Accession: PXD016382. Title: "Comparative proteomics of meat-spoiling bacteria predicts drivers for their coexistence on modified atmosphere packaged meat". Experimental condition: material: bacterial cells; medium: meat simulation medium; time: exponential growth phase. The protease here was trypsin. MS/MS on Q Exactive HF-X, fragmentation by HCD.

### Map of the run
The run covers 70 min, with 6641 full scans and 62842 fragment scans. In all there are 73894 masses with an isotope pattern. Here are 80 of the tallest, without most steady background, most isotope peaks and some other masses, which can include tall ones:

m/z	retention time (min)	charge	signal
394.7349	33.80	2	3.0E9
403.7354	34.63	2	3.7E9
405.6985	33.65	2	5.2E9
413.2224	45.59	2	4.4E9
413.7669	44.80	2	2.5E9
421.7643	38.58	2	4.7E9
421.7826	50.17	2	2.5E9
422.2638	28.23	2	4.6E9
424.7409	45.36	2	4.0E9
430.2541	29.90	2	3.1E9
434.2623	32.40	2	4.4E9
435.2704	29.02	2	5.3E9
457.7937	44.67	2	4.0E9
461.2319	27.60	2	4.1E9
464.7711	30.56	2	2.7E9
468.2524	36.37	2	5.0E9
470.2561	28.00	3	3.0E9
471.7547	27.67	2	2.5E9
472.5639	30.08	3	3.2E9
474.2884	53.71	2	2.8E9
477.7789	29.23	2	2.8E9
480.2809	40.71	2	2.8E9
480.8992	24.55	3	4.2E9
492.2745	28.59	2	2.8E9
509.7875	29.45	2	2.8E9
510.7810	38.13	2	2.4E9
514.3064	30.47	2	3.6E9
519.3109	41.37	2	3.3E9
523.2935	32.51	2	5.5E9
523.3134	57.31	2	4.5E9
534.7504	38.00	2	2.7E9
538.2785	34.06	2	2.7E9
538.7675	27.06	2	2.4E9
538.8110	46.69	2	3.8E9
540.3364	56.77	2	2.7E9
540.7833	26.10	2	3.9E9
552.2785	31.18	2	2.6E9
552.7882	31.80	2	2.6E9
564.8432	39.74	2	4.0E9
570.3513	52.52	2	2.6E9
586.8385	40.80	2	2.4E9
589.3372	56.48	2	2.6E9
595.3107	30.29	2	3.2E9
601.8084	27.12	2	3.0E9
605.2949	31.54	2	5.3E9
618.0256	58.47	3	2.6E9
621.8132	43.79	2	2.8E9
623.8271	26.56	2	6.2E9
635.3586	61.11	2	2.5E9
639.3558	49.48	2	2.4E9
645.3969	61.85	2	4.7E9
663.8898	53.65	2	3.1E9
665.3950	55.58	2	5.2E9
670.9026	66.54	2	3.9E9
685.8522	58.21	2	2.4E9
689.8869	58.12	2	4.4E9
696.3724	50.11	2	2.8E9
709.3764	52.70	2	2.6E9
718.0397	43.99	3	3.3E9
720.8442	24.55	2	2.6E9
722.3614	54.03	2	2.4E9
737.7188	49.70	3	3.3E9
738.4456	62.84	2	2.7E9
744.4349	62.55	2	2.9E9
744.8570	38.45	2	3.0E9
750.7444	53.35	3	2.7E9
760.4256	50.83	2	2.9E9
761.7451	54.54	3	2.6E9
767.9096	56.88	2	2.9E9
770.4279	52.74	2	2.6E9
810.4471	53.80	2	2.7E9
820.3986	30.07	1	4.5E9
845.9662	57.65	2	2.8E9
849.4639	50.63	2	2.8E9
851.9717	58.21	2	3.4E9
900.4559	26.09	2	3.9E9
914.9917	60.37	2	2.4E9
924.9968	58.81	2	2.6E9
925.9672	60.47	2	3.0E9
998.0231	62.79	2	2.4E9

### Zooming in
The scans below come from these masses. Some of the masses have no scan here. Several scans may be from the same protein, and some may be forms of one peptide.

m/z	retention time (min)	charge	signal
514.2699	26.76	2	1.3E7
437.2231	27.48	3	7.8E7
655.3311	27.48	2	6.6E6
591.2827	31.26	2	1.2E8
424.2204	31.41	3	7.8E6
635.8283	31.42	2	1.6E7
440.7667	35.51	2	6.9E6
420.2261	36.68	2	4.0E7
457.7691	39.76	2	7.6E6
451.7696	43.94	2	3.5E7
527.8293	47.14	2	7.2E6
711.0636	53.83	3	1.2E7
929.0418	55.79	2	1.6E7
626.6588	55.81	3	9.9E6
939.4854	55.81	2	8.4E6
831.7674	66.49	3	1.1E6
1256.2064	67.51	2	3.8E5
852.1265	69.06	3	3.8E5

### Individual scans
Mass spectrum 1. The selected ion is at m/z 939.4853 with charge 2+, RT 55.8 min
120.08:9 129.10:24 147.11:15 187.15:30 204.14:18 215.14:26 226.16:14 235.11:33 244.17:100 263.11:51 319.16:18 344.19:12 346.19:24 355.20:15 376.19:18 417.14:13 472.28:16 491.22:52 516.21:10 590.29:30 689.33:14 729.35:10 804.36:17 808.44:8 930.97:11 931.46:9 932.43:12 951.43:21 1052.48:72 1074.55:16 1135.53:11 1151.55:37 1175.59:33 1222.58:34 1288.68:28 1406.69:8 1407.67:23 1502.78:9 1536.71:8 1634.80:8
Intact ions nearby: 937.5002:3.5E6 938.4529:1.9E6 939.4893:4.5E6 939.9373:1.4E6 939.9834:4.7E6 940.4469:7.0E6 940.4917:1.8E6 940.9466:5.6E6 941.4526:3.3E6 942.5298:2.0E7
Suggested sequence: DFLDVLTTEKEDVEPK (0.99)
Assignments:
| m/z | ion |
|---|---|
| 120.08 | F immonium |
| 129.10 | y1-H2O |
| 147.11 | y1 |
| 226.16 | y2-H2O |
| 235.11 | a2 |
| 244.17 | y2 |
| 263.11 | b2 |
| 355.20 | y3-H2O |
| 376.19 | b3 |
| 472.28 | y4 |
| 491.22 | b4 |
| 590.29 | b5 |
| 808.44 | y14++ |
| 930.97 | prec-NH3++ |
| 1074.55 | y9 |
| 1175.59 | y10 |
| 1288.68 | y11 |
| 1406.69 | b12 |
| 1502.78 | y13 |
| 1634.80 | b14 |
Likely also present: TLEEGQAVTFDVEDGNR, charge 2, m/z 940.45; its peaks: b2 215.14, b3 344.19, y3 346.19, y6 689.33, b7 729.35, y7 804.36, y8 951.43, y9 1052.48, y10 1151.55, y11 1222.58, y13 1407.67, y14 1536.71

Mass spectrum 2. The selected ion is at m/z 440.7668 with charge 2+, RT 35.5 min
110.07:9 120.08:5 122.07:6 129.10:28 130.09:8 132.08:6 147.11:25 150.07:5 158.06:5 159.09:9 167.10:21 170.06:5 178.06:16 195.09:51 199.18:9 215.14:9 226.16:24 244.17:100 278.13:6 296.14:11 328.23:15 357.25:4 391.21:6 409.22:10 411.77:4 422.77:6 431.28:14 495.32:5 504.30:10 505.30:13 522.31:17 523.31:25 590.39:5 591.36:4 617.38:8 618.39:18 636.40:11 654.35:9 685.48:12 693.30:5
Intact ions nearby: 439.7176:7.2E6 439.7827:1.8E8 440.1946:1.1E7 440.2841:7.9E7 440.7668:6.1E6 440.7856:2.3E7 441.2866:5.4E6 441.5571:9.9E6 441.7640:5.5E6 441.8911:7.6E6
Suggested sequence: LLEYSKK (0.25); else IIVSYGTK (0.20)
Assignments (best match):
| m/z | ion |
|---|---|
| 130.09 | y1-NH3 |
| 147.11 | y1 |
| 199.18 | a2 |
| 328.23 | a3 |
| 654.35 | y5 |

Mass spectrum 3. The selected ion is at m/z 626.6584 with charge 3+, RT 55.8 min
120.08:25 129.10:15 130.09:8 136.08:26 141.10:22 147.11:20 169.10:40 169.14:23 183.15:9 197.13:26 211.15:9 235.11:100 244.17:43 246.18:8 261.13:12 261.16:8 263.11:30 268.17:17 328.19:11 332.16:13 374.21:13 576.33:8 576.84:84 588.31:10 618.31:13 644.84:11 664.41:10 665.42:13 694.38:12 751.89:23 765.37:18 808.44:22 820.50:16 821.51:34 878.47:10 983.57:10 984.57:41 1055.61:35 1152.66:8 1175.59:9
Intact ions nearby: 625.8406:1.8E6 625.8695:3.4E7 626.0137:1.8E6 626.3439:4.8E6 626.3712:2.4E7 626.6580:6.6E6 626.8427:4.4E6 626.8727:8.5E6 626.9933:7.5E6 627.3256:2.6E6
The same neutral mass as scan 1, at another charge and at about the same time. Recurring here: that scan's b2, y1, y2, y10 and y14++.
Suggested sequence: DFLDVLTTEKEDVEPK (0.90)
Assignments:
| m/z | ion |
|---|---|
| 120.08 | F immonium |
| 129.10 | y1-H2O |
| 130.09 | y1-NH3 |
| 147.11 | y1 |
| 235.11 | a2 |
| 244.17 | y2 |
| 263.11 | b2 |
| 328.19 | internal LDV |
| 588.31 | y10++ |
| 644.84 | y11++ |
| 694.38 | y12++ |
| 751.89 | y13++ |
| 808.44 | y14++ |
| 1175.59 | y10 |

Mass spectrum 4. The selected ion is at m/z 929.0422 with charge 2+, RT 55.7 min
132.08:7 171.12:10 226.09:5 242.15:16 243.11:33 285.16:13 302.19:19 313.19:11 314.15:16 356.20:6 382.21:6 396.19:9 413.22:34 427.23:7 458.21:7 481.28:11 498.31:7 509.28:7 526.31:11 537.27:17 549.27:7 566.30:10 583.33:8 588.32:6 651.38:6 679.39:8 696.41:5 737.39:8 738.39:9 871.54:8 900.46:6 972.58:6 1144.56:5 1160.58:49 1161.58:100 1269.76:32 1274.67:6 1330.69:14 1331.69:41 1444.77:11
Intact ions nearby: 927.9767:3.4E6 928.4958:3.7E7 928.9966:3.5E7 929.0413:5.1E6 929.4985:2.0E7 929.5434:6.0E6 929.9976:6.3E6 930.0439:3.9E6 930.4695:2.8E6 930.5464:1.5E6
Suggested sequence: IQAAGFPTVTPIVITNSK (0.90)
Assignments:
| m/z | ion |
|---|---|
| 242.15 | b2 |
| 313.19 | b3 |
| 588.32 | b6 |
| 871.54 | y8 |
| 972.58 | y9 |
| 1269.76 | y12 |
Likely also present: VANQIGIPYYSINFEK, charge 2, m/z 928.50; its peaks: b2 171.12, b3 285.16, b4 413.22, b5 526.31, y4 537.27, b6 583.33, b7 696.41, y6 737.39, y7 900.46, y9 1160.58, y11 1330.69

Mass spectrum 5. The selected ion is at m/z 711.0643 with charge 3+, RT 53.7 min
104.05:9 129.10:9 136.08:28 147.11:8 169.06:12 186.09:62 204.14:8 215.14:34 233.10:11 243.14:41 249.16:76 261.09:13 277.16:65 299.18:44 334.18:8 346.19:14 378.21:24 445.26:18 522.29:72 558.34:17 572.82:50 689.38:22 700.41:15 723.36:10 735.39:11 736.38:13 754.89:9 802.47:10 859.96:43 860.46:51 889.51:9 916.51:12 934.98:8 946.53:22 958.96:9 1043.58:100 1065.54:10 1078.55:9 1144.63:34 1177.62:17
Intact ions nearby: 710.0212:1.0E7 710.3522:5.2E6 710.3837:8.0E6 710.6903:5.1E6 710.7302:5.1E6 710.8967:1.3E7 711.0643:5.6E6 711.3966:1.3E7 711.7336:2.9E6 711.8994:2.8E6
Suggested sequence: GQIIPLSEVKDEAFASGALGK isolated at M+1 (0.90)
Assignments:
| m/z | ion |
|---|---|
| 129.10 | y1-H2O |
| 147.11 | y1 |
| 169.06 | b2-NH3 |
| 186.09 | b2 |
| 204.14 | y2 |
| 299.18 | b3 |
| 754.89 | y15++ |
| 859.96 | y17++ |
| 860.46 | y17++ isotope |
| 916.51 | y18++ |
| 1065.54 | y11 |

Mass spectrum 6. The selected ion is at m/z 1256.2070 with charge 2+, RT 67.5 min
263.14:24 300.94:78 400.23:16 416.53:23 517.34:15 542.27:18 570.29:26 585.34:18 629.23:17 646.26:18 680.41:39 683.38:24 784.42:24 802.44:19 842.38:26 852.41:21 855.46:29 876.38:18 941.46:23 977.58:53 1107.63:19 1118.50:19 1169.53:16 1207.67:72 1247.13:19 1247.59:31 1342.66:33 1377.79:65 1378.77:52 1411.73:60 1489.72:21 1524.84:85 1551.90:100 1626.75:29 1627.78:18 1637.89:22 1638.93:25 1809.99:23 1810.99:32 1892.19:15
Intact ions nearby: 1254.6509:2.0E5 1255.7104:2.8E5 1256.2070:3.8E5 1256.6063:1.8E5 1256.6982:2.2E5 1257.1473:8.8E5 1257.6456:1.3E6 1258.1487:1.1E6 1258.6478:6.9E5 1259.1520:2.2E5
Suggested sequence: ALAGSSTITALFGITEPTVYGVTLK isolated at M+1 (0.90)
Assignments:
| m/z | ion |
|---|---|
| 400.23 | b5 |
| 517.34 | y5 |
| 570.29 | b7-H2O |
| 680.41 | y6 |
| 683.38 | b8-H2O |
| 784.42 | b9-H2O |
| 802.44 | b9 |
| 855.46 | b10-H2O |
| 977.58 | y9 |
| 1207.67 | y11 |
| 1377.79 | y13 |
| 1524.84 | y14 |
| 1637.89 | y15 |
| 1809.99 | y17 |
| 1810.99 | y17 isotope |

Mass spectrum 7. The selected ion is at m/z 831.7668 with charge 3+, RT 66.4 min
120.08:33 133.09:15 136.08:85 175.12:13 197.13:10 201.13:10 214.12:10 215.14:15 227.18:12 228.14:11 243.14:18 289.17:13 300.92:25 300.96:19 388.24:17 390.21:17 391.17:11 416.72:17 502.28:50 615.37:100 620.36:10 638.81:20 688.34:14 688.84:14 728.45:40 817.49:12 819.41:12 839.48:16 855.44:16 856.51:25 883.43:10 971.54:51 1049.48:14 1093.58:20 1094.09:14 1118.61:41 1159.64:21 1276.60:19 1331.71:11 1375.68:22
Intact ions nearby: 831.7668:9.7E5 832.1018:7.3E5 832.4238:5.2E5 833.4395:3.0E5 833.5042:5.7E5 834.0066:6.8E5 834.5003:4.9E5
Suggested sequence: SGYGYEVGHVLNVFDQILNVNR (0.99)
Assignments:
| m/z | ion |
|---|---|
| 120.08 | F immonium |
| 136.08 | Y immonium |
| 175.12 | y1 |
| 214.12 | internal NV |
| 227.18 | internal IL |
| 228.14 | internal LN |
| 289.17 | y2 |
| 388.24 | y3 |
| 391.17 | internal FDQ |
| 502.28 | y4 |
| 615.37 | y5 |
| 638.81 | b12++ |
| 688.34 | b13++ |
| 688.84 | b13++ isotope |
| 728.45 | y6 |
| 839.48 | y7-NH3 |
| 856.51 | y7 |
| 883.43 | b16++ |
| 971.54 | y8 |
| 1049.48 | b10 |
| 1093.58 | y19++ |
| 1118.61 | y9 |
| 1331.71 | y11 |
| 1375.68 | b13 |

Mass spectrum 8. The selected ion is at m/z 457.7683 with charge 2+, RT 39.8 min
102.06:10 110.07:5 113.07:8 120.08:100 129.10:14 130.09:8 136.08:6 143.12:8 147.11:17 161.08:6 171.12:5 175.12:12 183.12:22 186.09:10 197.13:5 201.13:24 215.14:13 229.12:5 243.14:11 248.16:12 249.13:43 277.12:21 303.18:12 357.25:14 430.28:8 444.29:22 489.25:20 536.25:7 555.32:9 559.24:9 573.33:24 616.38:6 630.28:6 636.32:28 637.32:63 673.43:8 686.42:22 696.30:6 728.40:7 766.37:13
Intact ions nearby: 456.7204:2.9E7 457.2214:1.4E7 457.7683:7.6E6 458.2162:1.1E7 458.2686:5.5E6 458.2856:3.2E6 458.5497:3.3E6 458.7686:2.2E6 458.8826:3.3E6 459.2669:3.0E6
Suggested sequence: EVIESPLK (0.95)
Assignments:
| m/z | ion |
|---|---|
| 102.06 | a1 |
| 129.10 | y1-H2O |
| 130.09 | y1-NH3 |
| 147.11 | y1 |
| 201.13 | a2 |
| 229.12 | b2 |
| 357.25 | y3 |
| 444.29 | y4 |
| 555.32 | y5-H2O |
| 573.33 | y5 |
| 686.42 | y6 |

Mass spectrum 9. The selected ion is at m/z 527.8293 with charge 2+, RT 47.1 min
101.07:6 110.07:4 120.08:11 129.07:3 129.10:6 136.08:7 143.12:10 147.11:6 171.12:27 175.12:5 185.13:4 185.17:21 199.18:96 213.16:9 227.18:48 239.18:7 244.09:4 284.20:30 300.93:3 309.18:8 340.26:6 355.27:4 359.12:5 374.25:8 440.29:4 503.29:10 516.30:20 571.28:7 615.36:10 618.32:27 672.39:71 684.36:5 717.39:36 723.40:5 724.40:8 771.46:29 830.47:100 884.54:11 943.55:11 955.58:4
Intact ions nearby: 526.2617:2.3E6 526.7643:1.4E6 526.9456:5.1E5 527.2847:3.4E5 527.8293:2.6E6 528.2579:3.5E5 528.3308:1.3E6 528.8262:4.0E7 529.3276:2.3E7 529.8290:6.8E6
Suggested sequence: VALVGVGNLGR (0.99)
Assignments:
| m/z | ion |
|---|---|
| 143.12 | a2 |
| 171.12 | b2 |
| 175.12 | y1 |
| 284.20 | b3 |
| 440.29 | b5 |
| 516.30 | y5 |
| 615.36 | y6 |
| 672.39 | y7 |
| 771.46 | y8 |
| 884.54 | y9 |
| 955.58 | y10 |
Likely also present: IILVDENLK, charge 2, m/z 528.83; its peaks: y1 147.11, b2 227.18, b3 340.26, y3 374.25, y4 503.29, y5 618.32, y6 717.39, y7 830.47, y8 943.55

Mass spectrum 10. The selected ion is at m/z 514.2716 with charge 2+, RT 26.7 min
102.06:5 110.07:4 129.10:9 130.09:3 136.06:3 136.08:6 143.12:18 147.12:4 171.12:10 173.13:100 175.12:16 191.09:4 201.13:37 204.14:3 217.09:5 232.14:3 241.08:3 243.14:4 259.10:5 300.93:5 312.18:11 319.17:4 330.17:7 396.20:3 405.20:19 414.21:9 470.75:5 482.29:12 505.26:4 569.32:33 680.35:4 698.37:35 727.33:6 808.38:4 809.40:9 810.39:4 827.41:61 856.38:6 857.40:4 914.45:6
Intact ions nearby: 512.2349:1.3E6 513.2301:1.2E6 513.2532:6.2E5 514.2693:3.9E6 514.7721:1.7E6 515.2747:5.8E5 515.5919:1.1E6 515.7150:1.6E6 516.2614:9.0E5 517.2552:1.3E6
Suggested sequence: SLEESGIHR (0.99)
Assignments:
| m/z | ion |
|---|---|
| 102.06 | E immonium |
| 110.07 | H immonium |
| 143.12 | internal GI-CO |
| 171.12 | internal GI |
| 173.13 | a2 |
| 175.12 | y1 |
| 201.13 | b2 |
| 217.09 | internal ES |
| 241.08 | internal EE-H2O |
| 243.14 | internal LE |
| 259.10 | internal EE |
| 312.18 | y2 |
| 330.17 | b3 |
| 405.20 | y7-H2O++ |
| 414.21 | y7++ |
| 470.75 | y8++ |
| 482.29 | y4 |
| 505.26 | prec-H2O++ |
| 569.32 | y5 |
| 680.35 | y6-H2O |
| 698.37 | y6 |
| 809.40 | y7-H2O |
| 810.39 | y7-NH3 |
| 827.41 | y7 |

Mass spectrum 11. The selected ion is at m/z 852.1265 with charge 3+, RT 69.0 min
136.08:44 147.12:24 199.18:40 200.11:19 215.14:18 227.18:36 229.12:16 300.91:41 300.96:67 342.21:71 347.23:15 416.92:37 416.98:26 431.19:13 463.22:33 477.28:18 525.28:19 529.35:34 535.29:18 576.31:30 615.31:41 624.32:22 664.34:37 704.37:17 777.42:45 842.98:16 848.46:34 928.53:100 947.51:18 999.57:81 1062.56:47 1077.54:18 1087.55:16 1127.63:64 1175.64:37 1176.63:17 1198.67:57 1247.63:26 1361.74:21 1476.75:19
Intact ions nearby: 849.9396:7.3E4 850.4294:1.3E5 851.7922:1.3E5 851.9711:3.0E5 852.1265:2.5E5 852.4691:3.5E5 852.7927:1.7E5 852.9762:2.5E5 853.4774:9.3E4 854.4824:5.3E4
Suggested sequence: LSFHTLTNYSTLIDVALEMGSIK isolated at M+1 (0.90)
Assignments:
| m/z | ion |
|---|---|
| 136.08 | Y immonium |
| 147.12 | y1 |
| 342.21 | internal LID |
| 347.23 | y3 |
| 535.29 | y5 |
| 624.32 | b11-H2O++ |
| 664.34 | y6 |
| 777.42 | y7 |
| 848.46 | y8 |
| 947.51 | y9 |
| 1062.56 | y10 |
| 1077.54 | b9 |
| 1175.64 | y11 |
| 1247.63 | b11-H2O |

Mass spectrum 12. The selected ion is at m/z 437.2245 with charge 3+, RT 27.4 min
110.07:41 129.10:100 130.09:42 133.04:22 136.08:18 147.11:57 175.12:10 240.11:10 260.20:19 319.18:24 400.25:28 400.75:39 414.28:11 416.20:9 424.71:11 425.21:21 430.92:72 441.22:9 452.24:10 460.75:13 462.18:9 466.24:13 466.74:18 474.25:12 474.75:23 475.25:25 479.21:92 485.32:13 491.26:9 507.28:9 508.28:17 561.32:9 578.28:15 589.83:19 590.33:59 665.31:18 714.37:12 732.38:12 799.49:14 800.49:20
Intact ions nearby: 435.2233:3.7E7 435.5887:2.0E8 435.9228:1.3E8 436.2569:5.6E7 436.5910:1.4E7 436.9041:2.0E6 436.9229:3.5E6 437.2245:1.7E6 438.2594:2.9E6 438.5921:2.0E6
Suggested sequence: KTALAC[Carbamidomethyl]SVC[Carbamidomethyl]GSR (0.99)
Assignments:
| m/z | ion |
|---|---|
| 133.04 | C(cam) immonium |
| 175.12 | y1 |
| 240.11 | y4++ |
| 319.18 | y3 |
| 414.28 | b4 |
| 416.20 | internal ALAC[Carbamidomethyl] |
| 462.18 | y4-NH3 |
| 479.21 | y4 |
| 485.32 | b5 |
| 578.28 | y5 |
| 665.31 | y6 |
| 714.37 | b7-H2O |
| 732.38 | b7 |

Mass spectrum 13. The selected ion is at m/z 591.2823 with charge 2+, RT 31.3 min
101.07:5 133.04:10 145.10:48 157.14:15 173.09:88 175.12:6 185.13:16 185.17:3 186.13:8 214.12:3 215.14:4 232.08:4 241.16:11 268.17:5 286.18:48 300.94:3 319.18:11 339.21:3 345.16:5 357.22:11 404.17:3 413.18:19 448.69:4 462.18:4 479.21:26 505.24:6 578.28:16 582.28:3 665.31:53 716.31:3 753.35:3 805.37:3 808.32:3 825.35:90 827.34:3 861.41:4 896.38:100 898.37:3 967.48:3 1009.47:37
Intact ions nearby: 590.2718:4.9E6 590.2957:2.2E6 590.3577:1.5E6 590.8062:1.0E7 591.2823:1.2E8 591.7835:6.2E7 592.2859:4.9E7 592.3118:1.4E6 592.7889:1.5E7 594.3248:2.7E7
Against scan 12, the neutral mass is about 128.10 Da lighter. Shared peaks include scan 12's y1, y3, y4, y5 and y6. Moved by the same mass: that scan's b4 to 286.18 (b3 here), b5 to 357.22 (b4 here).
Suggested sequence: TALAC[Carbamidomethyl]SVC[Carbamidomethyl]GSR (0.99)
Assignments:
| m/z | ion |
|---|---|
| 133.04 | C(cam) immonium |
| 145.10 | a2 |
| 157.14 | internal AL-CO |
| 173.09 | b2 |
| 175.12 | y1 |
| 185.13 | internal AL |
| 232.08 | internal AC[Carbamidomethyl] |
| 268.17 | b3-H2O |
| 286.18 | b3 |
| 319.18 | y3 |
| 339.21 | b4-H2O |
| 345.16 | internal LAC[Carbamidomethyl] |
| 357.22 | b4 |
| 404.17 | y7-H2O++ |
| 413.18 | y7++ |
| 448.69 | y8++ |
| 462.18 | y4-NH3 |
| 479.21 | y4 |
| 505.24 | y9++ |
| 578.28 | y5 |
| 582.28 | prec-H2O++ |
| 665.31 | y6 |
| 808.32 | y7-NH3 |
| 825.35 | y7 |
| 896.38 | y8 |
| 1009.47 | y9 |

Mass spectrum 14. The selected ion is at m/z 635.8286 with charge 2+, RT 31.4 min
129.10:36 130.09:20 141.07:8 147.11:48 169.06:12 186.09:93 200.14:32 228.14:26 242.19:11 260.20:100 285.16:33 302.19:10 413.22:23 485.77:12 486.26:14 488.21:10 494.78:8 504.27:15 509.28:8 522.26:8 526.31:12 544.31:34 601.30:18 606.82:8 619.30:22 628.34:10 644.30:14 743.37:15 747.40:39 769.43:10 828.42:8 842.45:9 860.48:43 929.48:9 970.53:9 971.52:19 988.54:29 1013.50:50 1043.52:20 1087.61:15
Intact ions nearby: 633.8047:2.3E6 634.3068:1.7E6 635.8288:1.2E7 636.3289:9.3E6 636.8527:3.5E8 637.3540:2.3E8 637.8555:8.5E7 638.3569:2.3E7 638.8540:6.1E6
Suggested sequence: NINSVVHC[Carbamidomethyl]ATR (0.90)
Assignments:
| m/z | ion |
|---|---|
| 200.14 | a2 |
| 228.14 | b2 |
| 522.26 | y9++ |
| 644.30 | y5 |
| 743.37 | y6 |
| 842.45 | y7 |
| 929.48 | y8 |
| 1043.52 | y9 |

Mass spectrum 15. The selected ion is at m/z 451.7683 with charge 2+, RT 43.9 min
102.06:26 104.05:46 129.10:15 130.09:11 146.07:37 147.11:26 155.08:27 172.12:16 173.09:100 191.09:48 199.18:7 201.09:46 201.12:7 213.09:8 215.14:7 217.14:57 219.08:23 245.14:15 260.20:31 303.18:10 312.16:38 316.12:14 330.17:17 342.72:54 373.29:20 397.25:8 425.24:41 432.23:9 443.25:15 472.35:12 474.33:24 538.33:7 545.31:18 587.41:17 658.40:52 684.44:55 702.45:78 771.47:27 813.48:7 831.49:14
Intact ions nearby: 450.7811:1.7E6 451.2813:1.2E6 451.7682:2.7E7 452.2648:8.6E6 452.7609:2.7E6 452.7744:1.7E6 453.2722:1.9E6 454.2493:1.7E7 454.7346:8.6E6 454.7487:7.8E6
Suggested sequence: AEDITLLK (0.99)
Assignments:
| m/z | ion |
|---|---|
| 102.06 | E immonium |
| 129.10 | y1-H2O |
| 130.09 | y1-NH3 |
| 147.11 | y1 |
| 173.09 | a2 |
| 201.09 | b2 |
| 215.14 | internal IT |
| 260.20 | y2 |
| 312.16 | internal DIT-H2O |
| 316.12 | b3 |
| 330.17 | internal DIT |
| 342.72 | y6-H2O++ |
| 373.29 | y3 |
| 443.25 | prec-NH3++ |
| 474.33 | y4 |
| 684.44 | y6-H2O |
| 702.45 | y6 |
| 813.48 | y7-H2O |
| 831.49 | y7 |

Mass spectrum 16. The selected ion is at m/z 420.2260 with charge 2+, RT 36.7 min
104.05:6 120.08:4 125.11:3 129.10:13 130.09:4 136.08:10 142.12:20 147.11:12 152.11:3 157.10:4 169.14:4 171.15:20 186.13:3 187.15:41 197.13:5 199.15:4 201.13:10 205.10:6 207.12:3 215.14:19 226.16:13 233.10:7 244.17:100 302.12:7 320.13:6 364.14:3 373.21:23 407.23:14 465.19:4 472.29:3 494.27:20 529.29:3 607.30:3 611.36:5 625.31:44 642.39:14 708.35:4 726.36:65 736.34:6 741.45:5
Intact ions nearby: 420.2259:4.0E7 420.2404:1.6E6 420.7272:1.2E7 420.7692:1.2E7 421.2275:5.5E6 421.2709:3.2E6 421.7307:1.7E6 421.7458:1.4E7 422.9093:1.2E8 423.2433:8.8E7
Suggested sequence: ITMSYPK (0.99)
Assignments:
| m/z | ion |
|---|---|
| 104.05 | M immonium |
| 129.10 | y1-H2O |
| 130.09 | y1-NH3 |
| 136.08 | Y immonium |
| 147.11 | y1 |
| 187.15 | a2 |
| 197.13 | b2-H2O |
| 205.10 | internal TM-CO |
| 215.14 | b2 |
| 226.16 | y2-H2O |
| 233.10 | internal TM |
| 244.17 | y2 |
| 302.12 | internal TMS-H2O |
| 320.13 | internal TMS |
| 407.23 | y3 |
| 494.27 | y4 |
| 607.30 | y5-H2O |
| 625.31 | y5 |
| 708.35 | y6-H2O |
| 726.36 | y6 |

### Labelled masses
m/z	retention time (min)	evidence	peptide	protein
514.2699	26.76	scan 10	SLEESGIHR	rex
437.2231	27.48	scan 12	KTALAC[Carbamidomethyl]SVC[Carbamidomethyl]GSR	rpmG
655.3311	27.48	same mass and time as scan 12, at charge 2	KTALAC[Carbamidomethyl]SVC[Carbamidomethyl]GSR	rpmG
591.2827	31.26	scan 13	TALAC[Carbamidomethyl]SVC[Carbamidomethyl]GSR	rpmG
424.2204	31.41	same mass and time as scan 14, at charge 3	NINSVVHC[Carbamidomethyl]ATR	PTS system sucrose-specific EIIBCA component (A0AAW9JWL4)
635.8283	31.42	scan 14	NINSVVHC[Carbamidomethyl]ATR	PTS system sucrose-specific EIIBCA component (A0AAW9JWL4)
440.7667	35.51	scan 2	LLEYSKK (only a guess)	-
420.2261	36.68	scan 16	ITMSYPK	pyrE
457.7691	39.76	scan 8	EVIESPLK	PTS system sucrose-specific EIIBCA component (A0AAW9JWL4)
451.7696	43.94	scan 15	AEDITLLK	pyrE
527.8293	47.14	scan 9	VALVGVGNLGR	rex
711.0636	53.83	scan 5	GQIIPLSEVKDEAFASGALGK isolated at M+1	PTS system sucrose-specific EIIBCA component (A0AAW9JWL4)
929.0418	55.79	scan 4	IQAAGFPTVTPIVITNSK	PTS system sucrose-specific EIIBCA component (A0AAW9JWL4)
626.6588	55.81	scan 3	DFLDVLTTEKEDVEPK	PTS system sucrose-specific EIIBCA component (A0AAW9JWL4)
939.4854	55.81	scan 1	DFLDVLTTEKEDVEPK	PTS system sucrose-specific EIIBCA component (A0AAW9JWL4)
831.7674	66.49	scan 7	SGYGYEVGHVLNVFDQILNVNR	rex
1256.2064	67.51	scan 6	ALAGSSTITALFGITEPTVYGVTLK isolated at M+1	PTS system sucrose-specific EIIBCA component (A0AAW9JWL4)
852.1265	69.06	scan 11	LSFHTLTNYSTLIDVALEMGSIK isolated at M+1	pyrE

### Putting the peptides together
- Scans 1, 3, 4, 5, 6, 8 and 14: 6 peptides of PTS system sucrose-specific EIIBCA component (RAK27_10080, A0AAW9JWL4). These scans cover residues 19-29, 351-375, 479-507 and 586-619 of its 627 residues.
- Scans 7, 9 and 10: 3 peptides of Redox-sensing transcriptional repressor Rex (rex, A0AAW9K346). These scans cover residues 27-35, 65-86 and 90-100 of its 219 residues.
- Scans 11, 15 and 16: 3 peptides of Orotate phosphoribosyltransferase (pyrE, A0AAW9K065). These scans cover residues 41-47 and 168-198 of its 209 residues.
- Scans 12 and 13: 2 peptides of Large ribosomal subunit protein bL33 (rpmG, A0AAW9JW36). These scans cover residues 5-16 of its 50 residues.